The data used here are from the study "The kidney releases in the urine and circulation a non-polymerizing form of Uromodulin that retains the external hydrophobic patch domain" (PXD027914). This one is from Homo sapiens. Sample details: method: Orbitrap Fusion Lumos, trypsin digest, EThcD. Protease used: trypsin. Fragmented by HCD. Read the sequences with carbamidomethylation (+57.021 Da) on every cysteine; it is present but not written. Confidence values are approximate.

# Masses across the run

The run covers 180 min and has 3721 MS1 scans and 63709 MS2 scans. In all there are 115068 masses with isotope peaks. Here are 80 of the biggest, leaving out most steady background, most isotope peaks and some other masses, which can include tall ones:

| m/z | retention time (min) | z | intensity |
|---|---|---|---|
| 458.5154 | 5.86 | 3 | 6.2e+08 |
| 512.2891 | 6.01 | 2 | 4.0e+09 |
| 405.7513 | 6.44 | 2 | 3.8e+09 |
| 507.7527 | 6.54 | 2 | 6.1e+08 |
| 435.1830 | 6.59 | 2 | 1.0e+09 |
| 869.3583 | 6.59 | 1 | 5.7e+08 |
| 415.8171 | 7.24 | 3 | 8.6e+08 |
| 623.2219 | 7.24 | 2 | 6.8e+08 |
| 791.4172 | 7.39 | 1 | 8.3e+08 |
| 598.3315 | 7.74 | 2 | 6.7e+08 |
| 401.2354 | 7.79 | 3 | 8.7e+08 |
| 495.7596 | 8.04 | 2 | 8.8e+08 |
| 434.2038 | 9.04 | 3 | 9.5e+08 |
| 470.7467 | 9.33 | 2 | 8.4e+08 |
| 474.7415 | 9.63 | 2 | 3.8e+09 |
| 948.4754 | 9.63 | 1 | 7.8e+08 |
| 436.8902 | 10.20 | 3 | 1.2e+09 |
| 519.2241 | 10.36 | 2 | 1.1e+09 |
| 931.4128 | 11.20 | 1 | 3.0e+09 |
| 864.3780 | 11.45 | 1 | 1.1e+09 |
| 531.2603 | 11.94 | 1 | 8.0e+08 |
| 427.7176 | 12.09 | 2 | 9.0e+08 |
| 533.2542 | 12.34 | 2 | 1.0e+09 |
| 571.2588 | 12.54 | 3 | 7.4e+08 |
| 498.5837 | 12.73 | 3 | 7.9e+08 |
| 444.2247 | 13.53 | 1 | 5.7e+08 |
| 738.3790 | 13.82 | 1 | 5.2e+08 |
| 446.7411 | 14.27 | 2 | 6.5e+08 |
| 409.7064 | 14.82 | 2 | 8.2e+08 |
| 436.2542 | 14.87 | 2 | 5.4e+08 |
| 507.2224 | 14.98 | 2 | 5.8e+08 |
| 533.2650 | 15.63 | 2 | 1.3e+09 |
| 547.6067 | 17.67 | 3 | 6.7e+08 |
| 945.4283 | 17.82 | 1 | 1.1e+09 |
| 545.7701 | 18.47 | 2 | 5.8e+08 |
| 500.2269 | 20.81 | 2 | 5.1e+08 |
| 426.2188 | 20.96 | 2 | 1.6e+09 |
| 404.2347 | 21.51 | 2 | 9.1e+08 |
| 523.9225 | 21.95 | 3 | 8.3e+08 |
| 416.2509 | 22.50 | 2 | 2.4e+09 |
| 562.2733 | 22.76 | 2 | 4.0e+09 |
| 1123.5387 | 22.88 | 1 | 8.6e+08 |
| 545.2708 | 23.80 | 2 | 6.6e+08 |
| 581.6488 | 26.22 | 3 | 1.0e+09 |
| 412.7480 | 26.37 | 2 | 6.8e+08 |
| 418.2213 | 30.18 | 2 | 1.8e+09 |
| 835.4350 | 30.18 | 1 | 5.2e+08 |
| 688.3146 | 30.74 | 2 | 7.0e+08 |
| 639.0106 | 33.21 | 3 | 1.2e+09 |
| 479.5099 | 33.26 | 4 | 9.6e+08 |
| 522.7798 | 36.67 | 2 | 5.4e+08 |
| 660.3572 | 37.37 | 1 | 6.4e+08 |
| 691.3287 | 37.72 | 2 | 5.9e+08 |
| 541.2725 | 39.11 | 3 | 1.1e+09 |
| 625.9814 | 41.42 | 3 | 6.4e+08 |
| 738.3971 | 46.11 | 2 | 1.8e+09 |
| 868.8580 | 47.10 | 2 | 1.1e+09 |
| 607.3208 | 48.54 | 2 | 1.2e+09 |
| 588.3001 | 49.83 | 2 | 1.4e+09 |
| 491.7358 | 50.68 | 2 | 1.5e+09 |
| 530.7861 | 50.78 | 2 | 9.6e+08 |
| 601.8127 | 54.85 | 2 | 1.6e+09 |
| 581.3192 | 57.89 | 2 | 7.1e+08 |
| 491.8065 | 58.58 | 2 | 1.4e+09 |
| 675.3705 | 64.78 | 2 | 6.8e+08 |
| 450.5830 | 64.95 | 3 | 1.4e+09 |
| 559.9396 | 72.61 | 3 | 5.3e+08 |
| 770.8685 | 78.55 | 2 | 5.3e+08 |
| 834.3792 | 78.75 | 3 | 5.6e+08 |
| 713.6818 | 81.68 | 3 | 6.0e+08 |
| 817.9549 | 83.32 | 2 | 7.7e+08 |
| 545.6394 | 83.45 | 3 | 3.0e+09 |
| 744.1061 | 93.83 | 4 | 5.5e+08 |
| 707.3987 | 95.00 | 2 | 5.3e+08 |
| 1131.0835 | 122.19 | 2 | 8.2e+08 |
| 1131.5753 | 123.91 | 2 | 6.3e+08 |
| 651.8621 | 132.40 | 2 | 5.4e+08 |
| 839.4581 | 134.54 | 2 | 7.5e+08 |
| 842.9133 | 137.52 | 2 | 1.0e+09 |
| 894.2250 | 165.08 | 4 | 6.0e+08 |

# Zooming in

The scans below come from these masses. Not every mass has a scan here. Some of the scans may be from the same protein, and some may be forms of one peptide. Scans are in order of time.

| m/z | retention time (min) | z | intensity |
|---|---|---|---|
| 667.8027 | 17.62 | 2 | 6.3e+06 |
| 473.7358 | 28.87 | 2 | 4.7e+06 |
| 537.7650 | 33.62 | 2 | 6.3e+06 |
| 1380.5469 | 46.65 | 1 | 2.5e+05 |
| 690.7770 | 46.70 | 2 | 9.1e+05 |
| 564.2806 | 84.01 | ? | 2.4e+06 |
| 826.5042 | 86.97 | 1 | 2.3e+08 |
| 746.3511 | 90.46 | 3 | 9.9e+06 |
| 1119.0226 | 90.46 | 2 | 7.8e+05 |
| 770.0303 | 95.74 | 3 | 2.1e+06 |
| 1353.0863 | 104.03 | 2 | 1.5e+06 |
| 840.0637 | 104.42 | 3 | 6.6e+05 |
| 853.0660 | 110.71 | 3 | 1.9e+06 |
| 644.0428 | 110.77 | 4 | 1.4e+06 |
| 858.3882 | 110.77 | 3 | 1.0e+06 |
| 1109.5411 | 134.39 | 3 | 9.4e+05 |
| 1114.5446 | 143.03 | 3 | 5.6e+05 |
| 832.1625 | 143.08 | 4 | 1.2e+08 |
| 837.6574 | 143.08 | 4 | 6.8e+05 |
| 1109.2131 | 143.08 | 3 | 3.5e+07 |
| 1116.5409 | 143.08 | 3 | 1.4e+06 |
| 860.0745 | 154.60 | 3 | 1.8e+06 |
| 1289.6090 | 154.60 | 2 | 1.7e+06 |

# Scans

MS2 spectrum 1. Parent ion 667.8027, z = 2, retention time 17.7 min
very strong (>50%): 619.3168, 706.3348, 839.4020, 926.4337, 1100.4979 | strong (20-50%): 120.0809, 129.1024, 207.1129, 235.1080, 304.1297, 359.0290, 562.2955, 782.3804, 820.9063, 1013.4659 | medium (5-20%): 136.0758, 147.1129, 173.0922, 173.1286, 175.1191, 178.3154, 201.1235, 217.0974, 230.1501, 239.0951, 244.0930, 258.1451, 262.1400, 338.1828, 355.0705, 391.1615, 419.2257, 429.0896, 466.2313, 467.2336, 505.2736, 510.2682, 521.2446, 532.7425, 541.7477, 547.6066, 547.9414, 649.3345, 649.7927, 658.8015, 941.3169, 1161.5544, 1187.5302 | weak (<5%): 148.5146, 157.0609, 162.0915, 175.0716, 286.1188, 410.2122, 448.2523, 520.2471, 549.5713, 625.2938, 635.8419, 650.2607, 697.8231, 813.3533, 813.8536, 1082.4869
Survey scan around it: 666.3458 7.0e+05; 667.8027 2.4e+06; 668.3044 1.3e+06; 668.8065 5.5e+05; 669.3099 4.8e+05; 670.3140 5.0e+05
Shortlist: {"FSSSSGYGGGSSRV": 0.99}
Peak annotations:
m/z 448.2523: y_4
m/z 505.2736: y_5
m/z 562.2955: y_6
m/z 619.3168: y_7
m/z 782.3804: y_8
m/z 839.4020: y_9
m/z 926.4337: y_10
m/z 1013.4659: y_11
m/z 1100.4979: y_12
m/z 1187.5302: y_13
m/z 235.1080: b_2
m/z 1082.4869: y_12-H2O
m/z 541.7477: y_12-H2O²⁺
m/z 217.0974: b_2-H2O
m/z 304.1297: b_3-H2O
m/z 391.1615: b_4-H2O
m/z 207.1129: a_2
m/z 658.8015: p-H2O²⁺
m/z 157.0609: int(SS-H2O)
m/z 175.0716: int(SS)
m/z 120.0809: F immonium
m/z 136.0758: Y immonium

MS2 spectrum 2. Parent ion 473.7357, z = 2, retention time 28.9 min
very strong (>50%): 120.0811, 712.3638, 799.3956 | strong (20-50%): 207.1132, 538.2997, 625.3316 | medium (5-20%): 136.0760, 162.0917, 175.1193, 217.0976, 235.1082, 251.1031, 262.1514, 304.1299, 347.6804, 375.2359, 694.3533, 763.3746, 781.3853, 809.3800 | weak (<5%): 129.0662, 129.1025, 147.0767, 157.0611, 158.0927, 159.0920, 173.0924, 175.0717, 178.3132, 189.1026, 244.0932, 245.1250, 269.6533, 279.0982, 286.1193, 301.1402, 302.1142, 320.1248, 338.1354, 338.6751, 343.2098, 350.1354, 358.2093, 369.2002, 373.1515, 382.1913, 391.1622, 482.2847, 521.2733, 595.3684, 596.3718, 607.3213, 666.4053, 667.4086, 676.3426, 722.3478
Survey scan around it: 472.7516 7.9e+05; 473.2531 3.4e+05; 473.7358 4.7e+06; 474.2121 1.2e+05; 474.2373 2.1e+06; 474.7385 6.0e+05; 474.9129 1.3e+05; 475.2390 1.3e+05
Shortlist: {"FSSSYLSR": 0.99}
Peak annotations:
m/z 175.1193: y_1
m/z 262.1514: y_2
m/z 375.2359: y_3
m/z 538.2997: y_4
m/z 269.6533: y_4²⁺
m/z 625.3316: y_5
m/z 712.3638: y_6
m/z 799.3956: y_7
m/z 235.1082: b_2
m/z 158.0927: y_1-NH3
m/z 245.1250: y_2-NH3
m/z 358.2093: y_3-NH3
m/z 521.2733: y_4-NH3
m/z 607.3213: y_5-H2O
m/z 694.3533: y_6-H2O
m/z 347.6804: y_6-H2O²⁺
m/z 781.3853: y_7-H2O
m/z 217.0976: b_2-H2O
m/z 304.1299: b_3-H2O
m/z 391.1622: b_4-H2O
m/z 207.1132: a_2
m/z 147.0767: int(SS-CO)
m/z 157.0611: int(SS-H2O)
m/z 175.0717: int(SS)
m/z 251.1031: int(SY)
m/z 320.1248: int(SSY-H2O)
m/z 338.1354: int(SSY)
m/z 120.0811: F immonium
m/z 136.0760: Y immonium

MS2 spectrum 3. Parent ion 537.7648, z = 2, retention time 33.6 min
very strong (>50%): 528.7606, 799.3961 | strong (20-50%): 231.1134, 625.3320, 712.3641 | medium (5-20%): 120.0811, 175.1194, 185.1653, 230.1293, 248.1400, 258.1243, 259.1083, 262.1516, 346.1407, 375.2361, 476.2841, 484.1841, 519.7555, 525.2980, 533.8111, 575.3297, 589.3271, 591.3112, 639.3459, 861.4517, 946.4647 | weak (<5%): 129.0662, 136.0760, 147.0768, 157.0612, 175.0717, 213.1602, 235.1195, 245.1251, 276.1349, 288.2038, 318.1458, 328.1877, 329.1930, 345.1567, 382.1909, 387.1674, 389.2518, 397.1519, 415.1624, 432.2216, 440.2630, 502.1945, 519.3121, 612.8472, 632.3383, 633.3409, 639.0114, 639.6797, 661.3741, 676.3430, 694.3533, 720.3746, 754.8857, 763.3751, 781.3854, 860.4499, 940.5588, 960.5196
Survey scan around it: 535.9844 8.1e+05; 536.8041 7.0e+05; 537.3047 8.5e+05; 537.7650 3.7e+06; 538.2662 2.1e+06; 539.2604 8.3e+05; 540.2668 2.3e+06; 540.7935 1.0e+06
Compared with scan 2, this peptide measures about 128.06 Da heavier. Shared peaks include scan 2's y_1, y_2, y_3, y_5, y_6 and y_7.
Shortlist: {"QFSSSYLSR": 0.99}
Peak annotations:
m/z 175.1194: y_1
m/z 262.1516: y_2
m/z 375.2361: y_3
m/z 625.3320: y_5
m/z 712.3641: y_6
m/z 799.3961: y_7
m/z 946.4647: y_8
m/z 276.1349: b_2
m/z 245.1251: y_2-NH3
m/z 694.3533: y_6-H2O
m/z 781.3854: y_7-H2O
m/z 258.1243: b_2-H2O
m/z 259.1083: b_2-NH3
m/z 345.1567: b_3-H2O
m/z 346.1407: b_3-NH3
m/z 248.1400: a_2
m/z 528.7606: p-H2O²⁺
m/z 147.0768: int(SS-CO)
m/z 157.0612: int(SS-H2O)
m/z 175.0717: int(SS)
m/z 120.0811: F immonium
m/z 136.0760: Y immonium

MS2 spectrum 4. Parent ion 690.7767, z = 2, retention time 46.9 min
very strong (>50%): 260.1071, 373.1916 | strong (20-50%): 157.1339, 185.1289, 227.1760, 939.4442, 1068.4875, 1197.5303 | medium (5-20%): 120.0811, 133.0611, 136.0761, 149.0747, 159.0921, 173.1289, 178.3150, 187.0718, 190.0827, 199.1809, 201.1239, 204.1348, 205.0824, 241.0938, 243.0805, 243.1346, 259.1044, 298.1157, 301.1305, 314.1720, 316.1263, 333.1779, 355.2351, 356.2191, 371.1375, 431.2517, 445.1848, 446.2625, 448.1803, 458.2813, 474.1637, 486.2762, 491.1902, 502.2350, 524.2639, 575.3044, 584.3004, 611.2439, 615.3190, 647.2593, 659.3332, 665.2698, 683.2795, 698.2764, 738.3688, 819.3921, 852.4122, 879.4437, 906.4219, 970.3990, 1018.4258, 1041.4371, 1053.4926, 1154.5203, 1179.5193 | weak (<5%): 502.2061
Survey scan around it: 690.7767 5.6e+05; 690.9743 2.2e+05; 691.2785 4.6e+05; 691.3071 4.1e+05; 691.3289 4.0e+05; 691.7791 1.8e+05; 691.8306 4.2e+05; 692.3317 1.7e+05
Shortlist: {"GGGGSFGYSYGGGSGGG": 0.90}
Peak annotations:
m/z 133.0611: y_2
m/z 190.0827: y_3
m/z 448.1803: y_7
m/z 611.2439: y_8
m/z 698.2764: y_9
m/z 316.1263: b_5
m/z 683.2795: b_8
m/z 259.1044: y_4-H2O
m/z 298.1157: b_5-H2O
m/z 445.1848: b_6-H2O
m/z 502.2061: b_7-H2O
m/z 665.2698: b_8-H2O
m/z 120.0811: F immonium
m/z 136.0761: Y immonium

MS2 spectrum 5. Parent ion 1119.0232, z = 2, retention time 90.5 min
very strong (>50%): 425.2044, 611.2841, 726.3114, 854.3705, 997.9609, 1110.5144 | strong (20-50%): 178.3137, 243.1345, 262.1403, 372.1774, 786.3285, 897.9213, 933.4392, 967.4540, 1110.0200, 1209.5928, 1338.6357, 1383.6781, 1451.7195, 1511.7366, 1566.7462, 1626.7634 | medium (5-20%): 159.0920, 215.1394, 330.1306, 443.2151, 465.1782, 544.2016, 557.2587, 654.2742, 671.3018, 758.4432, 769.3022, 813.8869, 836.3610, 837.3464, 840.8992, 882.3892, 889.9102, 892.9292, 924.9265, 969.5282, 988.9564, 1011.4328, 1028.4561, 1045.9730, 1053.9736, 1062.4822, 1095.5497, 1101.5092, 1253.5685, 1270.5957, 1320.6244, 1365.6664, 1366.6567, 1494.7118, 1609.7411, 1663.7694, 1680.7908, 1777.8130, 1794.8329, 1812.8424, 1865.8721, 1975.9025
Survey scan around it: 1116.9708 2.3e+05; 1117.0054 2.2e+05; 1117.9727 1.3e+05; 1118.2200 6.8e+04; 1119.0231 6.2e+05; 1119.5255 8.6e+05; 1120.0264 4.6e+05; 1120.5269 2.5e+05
Shortlist: {"LEEANNDLENKIQDWYDK": 0.99}
Peak annotations:
m/z 262.1403: y_2
m/z 425.2044: y_3
m/z 611.2841: y_4
m/z 726.3114: y_5
m/z 854.3705: y_6
m/z 967.4540: y_7
m/z 1095.5497: y_8
m/z 1209.5928: y_9
m/z 1338.6357: y_10
m/z 1451.7195: y_11
m/z 1566.7462: y_12
m/z 1680.7908: y_13
m/z 840.8992: y_13²⁺
m/z 1794.8329: y_14
m/z 897.9213: y_14²⁺
m/z 1865.8721: y_15
m/z 933.4392: y_15²⁺
m/z 997.9609: y_16²⁺
m/z 1062.4822: y_17²⁺
m/z 243.1345: b_2
m/z 372.1774: b_3
m/z 443.2151: b_4
m/z 557.2587: b_5
m/z 671.3018: b_6
m/z 786.3285: b_7
m/z 1028.4561: b_9
m/z 1270.5957: b_11
m/z 1383.6781: b_12
m/z 1511.7366: b_13
m/z 1626.7634: b_14
m/z 813.8869: b_14²⁺
m/z 1812.8424: b_15
m/z 1975.9025: b_16
m/z 1045.9730: b_17²⁺
m/z 836.3610: y_6-H2O
m/z 837.3464: y_6-NH3
m/z 1320.6244: y_10-H2O
m/z 1663.7694: y_13-NH3
m/z 1777.8130: y_14-NH3
m/z 924.9265: y_15-NH3²⁺
m/z 988.9564: y_16-H2O²⁺
m/z 1053.9736: y_17-NH3²⁺
m/z 654.2742: b_6-NH3
m/z 769.3022: b_7-NH3
m/z 882.3892: b_8-NH3
m/z 1011.4328: b_9-NH3
m/z 1253.5685: b_11-NH3
m/z 1365.6664: b_12-H2O
m/z 1366.6567: b_12-NH3
m/z 1494.7118: b_13-NH3
m/z 1609.7411: b_14-NH3
m/z 215.1394: a_2
m/z 1110.0200: p-H2O²⁺
m/z 1110.5144: p-NH3²⁺
m/z 330.1306: int(EEA)
m/z 465.1782: int(DWY)
m/z 159.0920: W immonium

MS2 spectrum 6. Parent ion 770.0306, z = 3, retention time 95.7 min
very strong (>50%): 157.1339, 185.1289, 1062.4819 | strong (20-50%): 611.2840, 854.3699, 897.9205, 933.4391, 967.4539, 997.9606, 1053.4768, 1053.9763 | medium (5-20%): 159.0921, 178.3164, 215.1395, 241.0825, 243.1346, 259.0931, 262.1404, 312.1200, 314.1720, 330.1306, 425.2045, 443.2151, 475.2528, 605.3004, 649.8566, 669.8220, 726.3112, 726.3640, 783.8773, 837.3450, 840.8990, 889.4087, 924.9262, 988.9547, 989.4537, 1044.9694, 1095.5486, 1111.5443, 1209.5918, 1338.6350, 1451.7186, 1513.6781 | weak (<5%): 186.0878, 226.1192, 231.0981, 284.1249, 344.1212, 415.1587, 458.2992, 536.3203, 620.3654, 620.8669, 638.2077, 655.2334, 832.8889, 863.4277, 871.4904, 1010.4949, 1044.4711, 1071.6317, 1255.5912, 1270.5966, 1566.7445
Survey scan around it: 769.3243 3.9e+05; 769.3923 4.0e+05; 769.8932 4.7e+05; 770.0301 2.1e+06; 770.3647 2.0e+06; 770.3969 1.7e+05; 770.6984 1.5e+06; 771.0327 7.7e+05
Compared with scan 5, this peptide measures about 71.04 Da heavier. Recurring here: scan 5's y_10, y_11, y_12, y_13²⁺, y_14²⁺, y_15²⁺, y_16²⁺ and y_17²⁺. Moved by the same mass: that scan's b_2 to 314.1720 (b_3 here), b_3 to 443.2151 (b_4 here).
Shortlist: {"ALEEANNDLENKIQDWYDK": 0.99}
Peak annotations:
m/z 262.1404: y_2
m/z 425.2045: y_3
m/z 611.2840: y_4
m/z 726.3112: y_5
m/z 854.3699: y_6
m/z 967.4539: y_7
m/z 1095.5486: y_8
m/z 1209.5918: y_9
m/z 605.3004: y_9²⁺
m/z 1338.6350: y_10
m/z 669.8220: y_10²⁺
m/z 1451.7186: y_11
m/z 726.3640: y_11²⁺
m/z 1566.7445: y_12
m/z 783.8773: y_12²⁺
m/z 840.8990: y_13²⁺
m/z 897.9205: y_14²⁺
m/z 933.4391: y_15²⁺
m/z 997.9606: y_16²⁺
m/z 1062.4819: y_17²⁺
m/z 185.1289: b_2
m/z 314.1720: b_3
m/z 443.2151: b_4
m/z 837.3450: y_6-NH3
m/z 889.4087: y_14-NH3²⁺
m/z 924.9262: y_15-NH3²⁺
m/z 988.9547: y_16-H2O²⁺
m/z 989.4537: y_16-NH3²⁺
m/z 1053.4768: y_17-H2O²⁺
m/z 1053.9763: y_17-NH3²⁺
m/z 157.1339: a_2
m/z 186.0878: int(AN)
m/z 215.1395: int(LE-CO)
m/z 231.0981: int(EE-CO)
m/z 241.0825: int(EE-H2O)
m/z 243.1346: int(LE)
m/z 259.0931: int(EE)
m/z 312.1200: int(EEA-H2O)
m/z 330.1306: int(EEA)
m/z 344.1212: int(NND)
m/z 415.1587: int(ANND)
m/z 159.0921: W immonium

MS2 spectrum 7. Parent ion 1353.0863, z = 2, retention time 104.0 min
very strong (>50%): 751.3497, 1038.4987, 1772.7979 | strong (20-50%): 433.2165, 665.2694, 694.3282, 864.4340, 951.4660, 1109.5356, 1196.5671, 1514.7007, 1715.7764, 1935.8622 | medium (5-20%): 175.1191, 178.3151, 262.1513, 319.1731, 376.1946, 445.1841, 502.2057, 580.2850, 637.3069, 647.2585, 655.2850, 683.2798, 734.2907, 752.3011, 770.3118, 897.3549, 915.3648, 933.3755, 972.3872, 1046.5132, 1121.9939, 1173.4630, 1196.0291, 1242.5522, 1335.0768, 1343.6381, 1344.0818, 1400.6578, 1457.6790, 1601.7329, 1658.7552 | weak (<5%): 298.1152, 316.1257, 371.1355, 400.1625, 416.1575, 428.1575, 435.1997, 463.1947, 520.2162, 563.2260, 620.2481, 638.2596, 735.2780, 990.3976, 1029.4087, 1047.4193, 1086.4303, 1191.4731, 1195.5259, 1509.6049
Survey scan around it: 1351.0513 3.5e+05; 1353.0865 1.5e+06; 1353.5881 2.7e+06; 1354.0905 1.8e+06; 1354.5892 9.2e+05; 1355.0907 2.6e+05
Against scan 4, the neutral mass is about 1324.62 Da heavier. Recurring here: scan 4's b_5 and b_8. Shifted by that mass: that scan's y_2 to 1457.6790 (y_17 here), y_3 to 1514.7007 (y_18 here), y_7 to 1772.7979 (y_22 here), y_8 to 1935.8622 (y_23 here).
Shortlist: {"GGGGSFGYSYGGGSGGGFSASSLGGGFGGGSR": 0.99}
Peak annotations:
m/z 175.1191: y_1
m/z 262.1513: y_2
m/z 319.1731: y_3
m/z 376.1946: y_4
m/z 433.2165: y_5
m/z 580.2850: y_6
m/z 637.3069: y_7
m/z 694.3282: y_8
m/z 751.3497: y_9
m/z 864.4340: y_10
m/z 951.4660: y_11
m/z 1038.4987: y_12
m/z 1109.5356: y_13
m/z 1196.5671: y_14
m/z 1343.6381: y_15
m/z 1400.6578: y_16
m/z 1457.6790: y_17
m/z 1514.7007: y_18
m/z 1601.7329: y_19
m/z 1658.7552: y_20
m/z 1715.7764: y_21
m/z 1772.7979: y_22
m/z 1935.8622: y_23
m/z 1121.9939: y_26²⁺
m/z 1195.5259: y_27²⁺
m/z 316.1257: b_5
m/z 463.1947: b_6
m/z 520.2162: b_7
m/z 683.2798: b_8
m/z 770.3118: b_9
m/z 933.3755: b_10
m/z 990.3976: b_11
m/z 1047.4193: b_12
m/z 1191.4731: b_14
m/z 1509.6049: b_18
m/z 298.1152: b_5-H2O
m/z 445.1841: b_6-H2O
m/z 502.2057: b_7-H2O
m/z 665.2694: b_8-H2O
m/z 752.3011: b_9-H2O
m/z 915.3648: b_10-H2O
m/z 972.3872: b_11-H2O
m/z 1029.4087: b_12-H2O
m/z 1086.4303: b_13-H2O
m/z 1173.4630: b_14-H2O
m/z 435.1997: a_6
m/z 655.2850: a_8
m/z 1344.0818: p-H2O²⁺
m/z 1196.0291: y_27²⁺ iso1

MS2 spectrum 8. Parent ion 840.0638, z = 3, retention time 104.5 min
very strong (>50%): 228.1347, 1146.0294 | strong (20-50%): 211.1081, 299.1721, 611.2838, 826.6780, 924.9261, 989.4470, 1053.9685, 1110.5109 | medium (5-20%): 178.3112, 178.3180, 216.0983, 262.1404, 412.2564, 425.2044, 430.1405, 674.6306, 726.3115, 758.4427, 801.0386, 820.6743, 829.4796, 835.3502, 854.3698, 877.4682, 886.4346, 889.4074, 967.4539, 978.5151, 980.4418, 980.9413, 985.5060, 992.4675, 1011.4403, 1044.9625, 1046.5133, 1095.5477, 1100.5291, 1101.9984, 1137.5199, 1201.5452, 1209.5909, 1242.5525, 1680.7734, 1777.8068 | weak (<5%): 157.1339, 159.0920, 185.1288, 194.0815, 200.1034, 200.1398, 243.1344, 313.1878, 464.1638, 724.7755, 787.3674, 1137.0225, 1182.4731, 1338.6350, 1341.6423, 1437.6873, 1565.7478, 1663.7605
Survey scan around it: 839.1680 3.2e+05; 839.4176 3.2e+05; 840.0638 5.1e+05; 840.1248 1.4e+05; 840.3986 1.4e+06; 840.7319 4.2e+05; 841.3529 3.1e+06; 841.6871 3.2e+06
Shortlist: {"VQALEEAN(-17.03)NDLENKIQDWYDK": 0.45, "VQALEEANN(-17.03)DLENKIQDWYDK": 0.30}
Positional isomers that this scan does not fully resolve.
Peak annotations (best match):
m/z 262.1404: y_2
m/z 425.2044: y_3
m/z 611.2838: y_4
m/z 726.3115: y_5
m/z 854.3698: y_6
m/z 967.4539: y_7
m/z 1095.5477: y_8
m/z 1209.5909: y_9
m/z 1338.6350: y_10
m/z 1777.8068: y_14
m/z 889.4074: y_14²⁺
m/z 924.9261: y_15²⁺
m/z 989.4470: y_16²⁺
m/z 1053.9685: y_17²⁺
m/z 1110.5109: y_18²⁺
m/z 1146.0294: y_19²⁺
m/z 228.1347: b_2
m/z 299.1721: b_3
m/z 412.2564: b_4
m/z 1663.7605: y_13-NH3
m/z 980.4418: y_16-H2O²⁺
m/z 980.9413: y_16-NH3²⁺
m/z 1044.9625: y_17-H2O²⁺
m/z 1101.9984: y_18-NH3²⁺
m/z 1137.0225: y_19-H2O²⁺
m/z 1137.5199: y_19-NH3²⁺
m/z 1201.5452: y_20-NH3²⁺
m/z 211.1081: b_2-NH3
m/z 200.1398: a_2
m/z 157.1339: int(AL-CO)
m/z 185.1288: int(AL)
m/z 200.1034: int(QA)
m/z 243.1344: int(LE)
m/z 313.1878: int(QAL)
m/z 159.0920: W immonium

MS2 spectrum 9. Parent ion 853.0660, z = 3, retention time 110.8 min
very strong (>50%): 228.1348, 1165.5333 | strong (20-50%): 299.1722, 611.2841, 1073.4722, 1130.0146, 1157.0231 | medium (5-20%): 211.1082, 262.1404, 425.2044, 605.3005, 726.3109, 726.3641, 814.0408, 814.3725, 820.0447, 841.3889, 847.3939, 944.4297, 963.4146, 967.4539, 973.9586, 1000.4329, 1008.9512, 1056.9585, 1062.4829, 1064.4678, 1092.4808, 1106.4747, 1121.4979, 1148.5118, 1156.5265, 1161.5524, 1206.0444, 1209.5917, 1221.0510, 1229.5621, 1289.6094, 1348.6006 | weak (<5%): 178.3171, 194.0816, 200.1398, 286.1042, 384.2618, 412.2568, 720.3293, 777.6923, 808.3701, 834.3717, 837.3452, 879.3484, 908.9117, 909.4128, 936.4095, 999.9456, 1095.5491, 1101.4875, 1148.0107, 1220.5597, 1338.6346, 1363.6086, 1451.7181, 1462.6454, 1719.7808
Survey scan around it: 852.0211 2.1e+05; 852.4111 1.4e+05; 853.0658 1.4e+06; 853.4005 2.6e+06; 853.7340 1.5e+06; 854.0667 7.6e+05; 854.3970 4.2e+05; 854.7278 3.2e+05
Shortlist: unassigned

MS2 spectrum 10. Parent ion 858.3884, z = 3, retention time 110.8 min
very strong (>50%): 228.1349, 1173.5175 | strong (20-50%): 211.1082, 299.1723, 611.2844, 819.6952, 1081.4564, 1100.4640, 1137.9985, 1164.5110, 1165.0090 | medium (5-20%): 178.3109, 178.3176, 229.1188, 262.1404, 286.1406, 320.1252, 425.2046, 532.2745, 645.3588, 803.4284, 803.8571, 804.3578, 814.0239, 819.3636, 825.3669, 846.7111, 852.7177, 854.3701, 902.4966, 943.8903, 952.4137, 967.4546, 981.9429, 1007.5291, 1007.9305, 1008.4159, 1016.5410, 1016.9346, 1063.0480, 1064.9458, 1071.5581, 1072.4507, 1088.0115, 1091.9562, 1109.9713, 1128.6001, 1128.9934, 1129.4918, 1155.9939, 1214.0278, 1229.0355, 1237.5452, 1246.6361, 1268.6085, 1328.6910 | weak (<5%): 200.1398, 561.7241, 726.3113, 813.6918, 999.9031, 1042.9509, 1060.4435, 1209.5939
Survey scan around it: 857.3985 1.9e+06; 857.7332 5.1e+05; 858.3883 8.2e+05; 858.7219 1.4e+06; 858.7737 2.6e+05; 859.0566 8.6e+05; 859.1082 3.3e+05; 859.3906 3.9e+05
Against scan 6, the neutral mass is about 265.07 Da heavier. Shared peaks include that scan's y_2, y_3, y_4, y_5, y_6, y_7 and y_9.
Shortlist: {"VQALEEANNDLENKIQDWYDK and a calcium ion in place of two protons (+37.947 Da), position not fixed by the fragments": 0.90}
Peak annotations:
m/z 262.1404: y_2
m/z 425.2046: y_3
m/z 611.2844: y_4
m/z 726.3113: y_5
m/z 854.3701: y_6
m/z 967.4546: y_7
m/z 1209.5939: y_9
m/z 952.4137: y_15²⁺
m/z 1016.9346: y_16²⁺
m/z 1081.4564: y_17²⁺
m/z 1137.9985: y_18²⁺
m/z 1173.5175: y_19²⁺
m/z 1237.5452: y_20²⁺
m/z 825.3669: y_20³⁺
m/z 228.1349: b_2
m/z 299.1723: b_3
m/z 803.8571: b_14²⁺
m/z 981.9429: b_17²⁺
m/z 1214.0278: b_20²⁺
m/z 1007.9305: y_16-H2O²⁺
m/z 1008.4159: y_16-NH3²⁺
m/z 1072.4507: y_17-H2O²⁺
m/z 1128.9934: y_18-H2O²⁺
m/z 1129.4918: y_18-NH3²⁺
m/z 1164.5110: y_19-H2O²⁺
m/z 1165.0090: y_19-NH3²⁺
m/z 1229.0355: y_20-NH3²⁺
m/z 211.1082: b_2-NH3
m/z 200.1398: a_2
m/z 852.7177: p-NH3³⁺
m/z 804.3578: b_14²⁺ iso1

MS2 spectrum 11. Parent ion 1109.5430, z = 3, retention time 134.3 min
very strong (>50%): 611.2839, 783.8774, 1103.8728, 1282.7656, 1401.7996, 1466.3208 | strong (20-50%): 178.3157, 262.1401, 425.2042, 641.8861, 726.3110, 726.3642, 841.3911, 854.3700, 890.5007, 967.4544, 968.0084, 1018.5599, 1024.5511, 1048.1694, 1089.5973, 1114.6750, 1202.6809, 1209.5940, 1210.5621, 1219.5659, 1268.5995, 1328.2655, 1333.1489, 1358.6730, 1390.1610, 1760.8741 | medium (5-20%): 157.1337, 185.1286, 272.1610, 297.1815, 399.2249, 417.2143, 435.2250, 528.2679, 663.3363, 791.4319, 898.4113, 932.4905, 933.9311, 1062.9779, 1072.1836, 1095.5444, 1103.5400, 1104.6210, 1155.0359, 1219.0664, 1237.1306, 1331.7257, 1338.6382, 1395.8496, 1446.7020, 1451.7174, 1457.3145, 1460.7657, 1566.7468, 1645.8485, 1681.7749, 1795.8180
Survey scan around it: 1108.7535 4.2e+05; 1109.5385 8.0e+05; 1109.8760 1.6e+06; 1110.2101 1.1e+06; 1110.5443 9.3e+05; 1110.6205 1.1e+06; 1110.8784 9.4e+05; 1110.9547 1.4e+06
Against scan 6, the neutral mass is about 1018.54 Da heavier. Shared peaks include scan 6's y_7, y_8, y_9, y_10, y_11, y_11²⁺, y_12 and y_12²⁺.
Shortlist: {"LASYLDKVQALEEANN(+0.98)DLENKIQDWYDK": 0.99}
Peak annotations:
m/z 262.1401: y_2
m/z 425.2042: y_3
m/z 611.2839: y_4
m/z 726.3110: y_5
m/z 854.3700: y_6
m/z 967.4544: y_7
m/z 1095.5444: y_8
m/z 1209.5940: y_9
m/z 1338.6382: y_10
m/z 1451.7174: y_11
m/z 726.3642: y_11²⁺
m/z 1566.7468: y_12
m/z 783.8774: y_12²⁺
m/z 1681.7749: y_13
m/z 841.3911: y_13²⁺
m/z 1795.8180: y_14
m/z 898.4113: y_14²⁺
m/z 933.9311: y_15²⁺
m/z 1062.9779: y_17²⁺
m/z 1155.0359: y_19²⁺
m/z 1219.0664: y_20²⁺
m/z 1268.5995: y_21²⁺
m/z 1390.1610: y_23²⁺
m/z 1446.7020: y_24²⁺
m/z 1048.1694: y_26³⁺
m/z 185.1286: b_2
m/z 272.1610: b_3
m/z 435.2250: b_4
m/z 663.3363: b_6
m/z 791.4319: b_7
m/z 890.5007: b_8
m/z 1018.5599: b_9
m/z 1089.5973: b_10
m/z 1202.6809: b_11
m/z 1331.7257: b_12
m/z 1460.7657: b_13
m/z 1645.8485: b_15
m/z 1760.8741: b_16
m/z 1237.1306: b_22²⁺
m/z 1358.6730: b_24²⁺
m/z 1210.5621: y_20-NH3²⁺
m/z 417.2143: b_4-H2O
m/z 157.1337: a_2
m/z 1103.5400: p-H2O³⁺
m/z 1103.8728: p-NH3³⁺
m/z 1219.5659: y_20²⁺ iso1

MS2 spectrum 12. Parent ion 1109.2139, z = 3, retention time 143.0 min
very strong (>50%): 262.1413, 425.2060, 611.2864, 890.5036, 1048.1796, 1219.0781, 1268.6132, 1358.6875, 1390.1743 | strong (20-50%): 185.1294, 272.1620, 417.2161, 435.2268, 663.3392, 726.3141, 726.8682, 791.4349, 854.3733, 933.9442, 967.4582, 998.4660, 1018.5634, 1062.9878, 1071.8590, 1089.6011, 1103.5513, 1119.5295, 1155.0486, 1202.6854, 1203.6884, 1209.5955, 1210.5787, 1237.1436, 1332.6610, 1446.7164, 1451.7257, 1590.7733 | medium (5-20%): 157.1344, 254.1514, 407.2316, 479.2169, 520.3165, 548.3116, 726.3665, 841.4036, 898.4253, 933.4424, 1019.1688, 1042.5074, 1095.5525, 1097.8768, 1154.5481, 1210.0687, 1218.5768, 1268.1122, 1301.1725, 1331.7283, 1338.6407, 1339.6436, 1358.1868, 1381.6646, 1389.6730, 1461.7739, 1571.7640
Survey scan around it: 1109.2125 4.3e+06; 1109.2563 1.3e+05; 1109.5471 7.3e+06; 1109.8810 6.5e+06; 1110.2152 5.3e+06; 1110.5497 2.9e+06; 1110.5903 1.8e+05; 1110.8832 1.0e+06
Against scan 11, this peptide measures about 0.99 Da lighter. Recurring here: scan 11's y_5, y_6, y_7, y_8, y_9, y_10, y_11 and y_11²⁺. Moved by the same mass, divided by the ion's charge: that scan's b_24²⁺ to 1358.1868, y_15²⁺ to 933.4424, y_19²⁺ to 1154.5481, y_20²⁺ to 1218.5768, y_21²⁺ to 1268.1122.
Shortlist: {"LASYLDKVQALEEANNDLENKIQDWYDK": 0.99}
Peak annotations:
m/z 262.1413: y_2
m/z 425.2060: y_3
m/z 611.2864: y_4
m/z 726.3141: y_5
m/z 854.3733: y_6
m/z 967.4582: y_7
m/z 1095.5525: y_8
m/z 1209.5955: y_9
m/z 1338.6407: y_10
m/z 1451.7257: y_11
m/z 726.3665: y_11²⁺
m/z 933.4424: y_15²⁺
m/z 1154.5481: y_19²⁺
m/z 1218.5768: y_20²⁺
m/z 1268.1122: y_21²⁺
m/z 1389.6730: y_23²⁺
m/z 185.1294: b_2
m/z 272.1620: b_3
m/z 435.2268: b_4
m/z 548.3116: b_5
m/z 663.3392: b_6
m/z 791.4349: b_7
m/z 890.5036: b_8
m/z 1018.5634: b_9
m/z 1089.6011: b_10
m/z 1202.6854: b_11
m/z 1331.7283: b_12
m/z 1358.1868: b_24²⁺
m/z 1210.0687: y_20-NH3²⁺
m/z 254.1514: b_3-H2O
m/z 417.2161: b_4-H2O
m/z 157.1344: a_2
m/z 407.2316: a_4
m/z 520.3165: a_5
m/z 1103.5513: p-NH3³⁺
m/z 479.2169: int(SYLD)
m/z 726.8682: y_11²⁺ iso1
m/z 933.9442: y_15²⁺ iso1
m/z 1155.0486: y_19²⁺ iso1
m/z 1203.6884: b_11 iso1
m/z 1210.5787: y_20-NH3²⁺ iso1
m/z 1339.6436: y_10 iso1

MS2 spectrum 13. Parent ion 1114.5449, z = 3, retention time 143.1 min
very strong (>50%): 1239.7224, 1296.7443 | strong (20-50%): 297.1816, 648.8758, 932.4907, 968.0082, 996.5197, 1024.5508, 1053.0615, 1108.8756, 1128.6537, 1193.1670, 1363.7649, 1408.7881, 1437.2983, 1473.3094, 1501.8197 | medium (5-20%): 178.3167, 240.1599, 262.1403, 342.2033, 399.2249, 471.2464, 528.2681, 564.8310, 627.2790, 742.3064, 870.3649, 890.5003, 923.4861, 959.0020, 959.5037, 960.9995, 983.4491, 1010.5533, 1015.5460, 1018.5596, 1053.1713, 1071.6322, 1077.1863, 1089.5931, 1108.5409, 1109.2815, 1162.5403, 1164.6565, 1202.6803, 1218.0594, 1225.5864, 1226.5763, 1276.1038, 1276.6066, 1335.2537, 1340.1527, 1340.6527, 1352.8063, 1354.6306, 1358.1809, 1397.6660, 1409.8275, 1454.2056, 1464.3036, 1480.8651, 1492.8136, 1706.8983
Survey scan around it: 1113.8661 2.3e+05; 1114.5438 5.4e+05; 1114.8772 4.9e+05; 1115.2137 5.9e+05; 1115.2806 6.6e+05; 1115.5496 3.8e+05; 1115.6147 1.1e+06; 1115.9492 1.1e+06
Compared with scan 12, the neutral mass is about 15.99 Da heavier. Recurring here: that scan's b_8, b_9, b_10, b_11, b_24²⁺ and y_2. Shifted by that mass: scan 12's y_4 to 627.2790, y_5 to 742.3064, y_6 to 870.3649, y_7 to 983.4491, y_9 to 1225.5864.
Shortlist: {"LASYLDKVQALEEANNDLENKIQDW(+15.99)YDK": 0.75}
Peak annotations:
m/z 262.1403: y_2
m/z 627.2790: y_4
m/z 742.3064: y_5
m/z 870.3649: y_6
m/z 983.4491: y_7
m/z 1225.5864: y_9
m/z 1354.6306: y_10
m/z 1162.5403: y_19²⁺
m/z 1226.5763: y_20²⁺
m/z 1276.1038: y_21²⁺
m/z 1340.1527: y_22²⁺
m/z 1397.6660: y_23²⁺
m/z 1454.2056: y_24²⁺
m/z 1053.1713: y_26³⁺
m/z 890.5003: b_8
m/z 1018.5596: b_9
m/z 1089.5931: b_10
m/z 1202.6803: b_11
m/z 1358.1809: b_24²⁺
m/z 1218.0594: y_20-NH3²⁺
m/z 1108.5409: p-H2O³⁺
m/z 1108.8756: p-NH3³⁺
m/z 1276.6066: y_21²⁺ iso1
m/z 1340.6527: y_22²⁺ iso1

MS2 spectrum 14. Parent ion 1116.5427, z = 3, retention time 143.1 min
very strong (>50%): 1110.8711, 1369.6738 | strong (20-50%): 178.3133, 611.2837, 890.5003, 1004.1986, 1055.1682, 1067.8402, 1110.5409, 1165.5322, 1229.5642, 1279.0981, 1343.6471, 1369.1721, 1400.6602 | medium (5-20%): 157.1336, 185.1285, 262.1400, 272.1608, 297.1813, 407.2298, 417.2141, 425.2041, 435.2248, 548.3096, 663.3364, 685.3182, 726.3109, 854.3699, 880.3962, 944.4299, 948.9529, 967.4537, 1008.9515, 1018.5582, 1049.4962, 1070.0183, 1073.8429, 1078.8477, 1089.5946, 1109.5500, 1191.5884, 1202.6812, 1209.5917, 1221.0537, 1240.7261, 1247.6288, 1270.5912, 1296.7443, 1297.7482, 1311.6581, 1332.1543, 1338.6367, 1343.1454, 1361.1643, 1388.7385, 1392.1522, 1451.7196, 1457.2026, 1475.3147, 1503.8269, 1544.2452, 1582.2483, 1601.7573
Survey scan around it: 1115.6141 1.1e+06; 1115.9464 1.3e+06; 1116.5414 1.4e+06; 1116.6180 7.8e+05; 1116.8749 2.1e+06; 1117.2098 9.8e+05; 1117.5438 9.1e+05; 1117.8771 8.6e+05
Against scan 12, this peptide measures about 21.99 Da heavier. Shared peaks include that scan's y_3, y_4, y_5, y_6, y_7, y_9, y_10 and y_11. Shifted by that mass, divided by the ion's charge: scan 12's b_24²⁺ to 1369.1721, y_15²⁺ to 944.4299, y_19²⁺ to 1165.5322, y_20²⁺ to 1229.5642, y_21²⁺ to 1279.0981.
Shortlist: {"LASYLDKVQALEEANNDLENKIQDWYDK and a sodium ion in place of a proton (+21.982 Da), position not fixed by the fragments": 0.90}
Peak annotations:
m/z 262.1400: y_2
m/z 425.2041: y_3
m/z 611.2837: y_4
m/z 726.3109: y_5
m/z 854.3699: y_6
m/z 967.4537: y_7
m/z 1209.5917: y_9
m/z 1338.6367: y_10
m/z 1451.7196: y_11
m/z 944.4299: y_15²⁺
m/z 1008.9515: y_16²⁺
m/z 1165.5322: y_19²⁺
m/z 1229.5642: y_20²⁺
m/z 1279.0981: y_21²⁺
m/z 1343.1454: y_22²⁺
m/z 1400.6602: y_23²⁺
m/z 1457.2026: y_24²⁺
m/z 1582.2483: y_26²⁺
m/z 1055.1682: y_26³⁺
m/z 1078.8477: y_27³⁺
m/z 185.1285: b_2
m/z 272.1608: b_3
m/z 435.2248: b_4
m/z 548.3096: b_5
m/z 663.3364: b_6
m/z 890.5003: b_8
m/z 1018.5582: b_9
m/z 1089.5946: b_10
m/z 1202.6812: b_11
m/z 948.9529: b_17²⁺
m/z 1070.0183: b_19²⁺
m/z 1247.6288: b_22²⁺
m/z 1311.6581: b_23²⁺
m/z 1369.1721: b_24²⁺
m/z 1191.5884: y_9-H2O
m/z 1221.0537: y_20-NH3²⁺
m/z 1270.5912: y_21-NH3²⁺
m/z 1392.1522: y_23-NH3²⁺
m/z 417.2141: b_4-H2O
m/z 157.1336: a_2
m/z 407.2298: a_4
m/z 1110.5409: p-H2O³⁺
m/z 1110.8711: p-NH3³⁺
m/z 1343.6471: y_22²⁺ iso1
m/z 1369.6738: b_24²⁺ iso1

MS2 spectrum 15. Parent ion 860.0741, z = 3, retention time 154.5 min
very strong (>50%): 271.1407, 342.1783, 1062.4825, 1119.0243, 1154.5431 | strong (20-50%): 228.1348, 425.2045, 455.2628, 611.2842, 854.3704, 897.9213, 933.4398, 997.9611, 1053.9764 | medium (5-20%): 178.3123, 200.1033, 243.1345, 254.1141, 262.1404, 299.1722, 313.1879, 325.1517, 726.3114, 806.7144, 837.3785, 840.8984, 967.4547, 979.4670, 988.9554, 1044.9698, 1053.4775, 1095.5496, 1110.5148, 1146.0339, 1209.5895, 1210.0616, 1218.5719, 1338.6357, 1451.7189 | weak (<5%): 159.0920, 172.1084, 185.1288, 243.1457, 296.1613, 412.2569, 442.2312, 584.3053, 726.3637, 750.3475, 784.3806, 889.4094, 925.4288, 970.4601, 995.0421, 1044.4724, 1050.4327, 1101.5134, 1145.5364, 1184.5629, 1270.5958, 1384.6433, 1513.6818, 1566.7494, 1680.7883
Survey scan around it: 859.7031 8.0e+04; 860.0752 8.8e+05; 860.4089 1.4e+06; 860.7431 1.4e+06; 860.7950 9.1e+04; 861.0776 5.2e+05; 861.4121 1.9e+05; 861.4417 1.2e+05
Against scan 10, the neutral mass is about 5.06 Da heavier. The peaks in common include that scan's y_2, y_3, y_4, y_5, y_6, y_7 and y_9.
Shortlist: {"(+43.01)-VQALEEANNDLENKIQDWYDK": 0.70}
Peak annotations:
m/z 262.1404: y_2
m/z 425.2045: y_3
m/z 611.2842: y_4
m/z 726.3114: y_5
m/z 854.3704: y_6
m/z 967.4547: y_7
m/z 1095.5496: y_8
m/z 1209.5895: y_9
m/z 1338.6357: y_10
m/z 1451.7189: y_11
m/z 726.3637: y_11²⁺
m/z 1566.7494: y_12
m/z 1680.7883: y_13
m/z 840.8984: y_13²⁺
m/z 897.9213: y_14²⁺
m/z 933.4398: y_15²⁺
m/z 997.9611: y_16²⁺
m/z 1062.4825: y_17²⁺
m/z 1119.0243: y_18²⁺
m/z 1154.5431: y_19²⁺
m/z 1218.5719: y_20²⁺
m/z 271.1407: b_2
m/z 342.1783: b_3
m/z 455.2628: b_4
m/z 584.3053: b_5
m/z 784.3806: b_7
m/z 889.4094: y_14-NH3²⁺
m/z 988.9554: y_16-H2O²⁺
m/z 1053.4775: y_17-H2O²⁺
m/z 1053.9764: y_17-NH3²⁺
m/z 1110.5148: y_18-NH3²⁺
m/z 1145.5364: y_19-H2O²⁺
m/z 1146.0339: y_19-NH3²⁺
m/z 1210.0616: y_20-NH3²⁺
m/z 254.1141: b_2-NH3
m/z 325.1517: b_3-NH3
m/z 243.1457: a_2
m/z 172.1084: int(QA-CO)
m/z 185.1288: int(AL)
m/z 200.1033: int(QA)
m/z 243.1345: int(LE)
m/z 313.1879: int(QAL)
m/z 442.2312: int(QALE)
m/z 159.0920: W immonium

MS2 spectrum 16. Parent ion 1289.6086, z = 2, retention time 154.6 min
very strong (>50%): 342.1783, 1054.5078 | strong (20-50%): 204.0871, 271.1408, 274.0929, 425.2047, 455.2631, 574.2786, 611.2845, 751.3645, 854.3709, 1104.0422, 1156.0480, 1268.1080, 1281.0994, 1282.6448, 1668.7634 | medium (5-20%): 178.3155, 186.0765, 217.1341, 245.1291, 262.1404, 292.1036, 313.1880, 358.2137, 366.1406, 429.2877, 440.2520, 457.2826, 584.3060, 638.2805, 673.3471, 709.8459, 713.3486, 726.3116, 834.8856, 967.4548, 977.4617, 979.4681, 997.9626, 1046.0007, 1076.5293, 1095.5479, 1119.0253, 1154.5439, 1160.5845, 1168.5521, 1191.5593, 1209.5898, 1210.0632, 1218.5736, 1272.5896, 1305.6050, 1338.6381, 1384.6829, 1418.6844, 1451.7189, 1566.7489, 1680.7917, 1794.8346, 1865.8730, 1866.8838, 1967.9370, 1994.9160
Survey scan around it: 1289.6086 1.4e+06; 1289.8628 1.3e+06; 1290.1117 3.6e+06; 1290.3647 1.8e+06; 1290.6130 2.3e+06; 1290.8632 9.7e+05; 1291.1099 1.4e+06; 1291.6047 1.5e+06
Against scan 10, this peptide measures about 5.06 Da heavier. The peaks in common include that scan's y_2, y_3, y_4, y_5, y_6, y_7 and y_9.
Shortlist: {"(+43.01)-VQALEEANNDLENKIQDWYDK": 0.90}
Peak annotations:
m/z 262.1404: y_2
m/z 425.2047: y_3
m/z 611.2845: y_4
m/z 726.3116: y_5
m/z 854.3709: y_6
m/z 967.4548: y_7
m/z 1095.5479: y_8
m/z 1209.5898: y_9
m/z 1338.6381: y_10
m/z 1451.7189: y_11
m/z 1566.7489: y_12
m/z 1680.7917: y_13
m/z 1794.8346: y_14
m/z 1865.8730: y_15
m/z 1994.9160: y_16
m/z 997.9626: y_16²⁺
m/z 1119.0253: y_18²⁺
m/z 1154.5439: y_19²⁺
m/z 1218.5736: y_20²⁺
m/z 271.1408: b_2
m/z 342.1783: b_3
m/z 455.2631: b_4
m/z 584.3060: b_5
m/z 713.3486: b_6
m/z 1967.9370: b_17
m/z 1210.0632: y_20-NH3²⁺
m/z 1281.0994: p-NH3²⁺
m/z 313.1880: int(QAL)
m/z 1866.8838: y_15 iso1

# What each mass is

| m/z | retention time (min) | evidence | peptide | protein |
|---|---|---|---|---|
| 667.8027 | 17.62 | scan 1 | FSSSSGYGGGSSRV | KRT9 (or a close relative), a contaminant |
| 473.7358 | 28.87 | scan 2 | FSSSYLSR | KRT9 (or a close relative), a contaminant |
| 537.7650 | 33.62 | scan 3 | QFSSSYLSR | KRT9 (or a close relative), a contaminant |
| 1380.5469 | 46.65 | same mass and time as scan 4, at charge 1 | GGGGSFGYSYGGGSGGG | KRT9 (or a close relative), a contaminant |
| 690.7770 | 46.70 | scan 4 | GGGGSFGYSYGGGSGGG | KRT9 (or a close relative), a contaminant |
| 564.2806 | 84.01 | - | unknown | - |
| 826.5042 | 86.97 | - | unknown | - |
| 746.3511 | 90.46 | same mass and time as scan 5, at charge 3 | LEEANNDLENKIQDWYDK | KRT9 (or a close relative), a contaminant |
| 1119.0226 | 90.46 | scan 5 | LEEANNDLENKIQDWYDK | KRT9 (or a close relative), a contaminant |
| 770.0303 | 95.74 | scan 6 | ALEEANNDLENKIQDWYDK | KRT9 (or a close relative), a contaminant |
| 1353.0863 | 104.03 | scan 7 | GGGGSFGYSYGGGSGGGFSASSLGGGFGGGSR | KRT9 (or a close relative), a contaminant |
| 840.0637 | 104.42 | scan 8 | VQALEEAN(-17.03)NDLENKIQDWYDK (only a guess) | KRT9 (or a close relative), a contaminant, if the peptide is right |
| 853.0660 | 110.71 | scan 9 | unknown | - |
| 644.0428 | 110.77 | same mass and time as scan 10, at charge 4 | VQALEEANNDLENKIQDWYDK, carrying a calcium ion in place of two protons (+37.947 Da) at an undetermined site | KRT9 (or a close relative), a contaminant |
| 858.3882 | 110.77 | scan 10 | VQALEEANNDLENKIQDWYDK and a calcium ion in place of two protons (+37.947 Da), position not fixed by the fragments | KRT9 (or a close relative), a contaminant |
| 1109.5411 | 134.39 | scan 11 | LASYLDKVQALEEANN(+0.98)DLENKIQDWYDK | KRT9 (or a close relative), a contaminant |
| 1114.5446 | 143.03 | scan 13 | LASYLDKVQALEEANNDLENKIQDW(+15.99)YDK (uncertain) | KRT9 (or a close relative), a contaminant, if the peptide is right |
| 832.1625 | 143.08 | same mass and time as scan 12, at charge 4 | LASYLDKVQALEEANNDLENKIQDWYDK | KRT9 (or a close relative), a contaminant |
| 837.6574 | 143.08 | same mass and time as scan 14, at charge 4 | LASYLDKVQALEEANNDLENKIQDWYDK, carrying a sodium ion in place of a proton (+21.982 Da) at an undetermined site | KRT9 (or a close relative), a contaminant |
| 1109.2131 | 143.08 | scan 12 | LASYLDKVQALEEANNDLENKIQDWYDK | KRT9 (or a close relative), a contaminant |
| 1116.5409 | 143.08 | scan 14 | LASYLDKVQALEEANNDLENKIQDWYDK + a sodium ion in place of a proton (+21.982 Da) (site open) | KRT9 (or a close relative), a contaminant |
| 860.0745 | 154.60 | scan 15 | (+43.01)-VQALEEANNDLENKIQDWYDK (uncertain) | KRT9 (or a close relative), a contaminant, if the peptide is right |
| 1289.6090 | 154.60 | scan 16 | (+43.01)-VQALEEANNDLENKIQDWYDK | KRT9 (or a close relative), a contaminant |

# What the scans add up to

- Scans 1, 2, 3, 4, 5, 6, 7, 10, 11, 12, 14 and 16: 9 peptides of Keratin, type I cytoskeletal 9 (KRT9, P35527), a common contaminant. These scans cover residues 5-13, 47-60, 64-95 and 164-191 of its 623 residues. Scans 8, 13 and 15 may belong here too.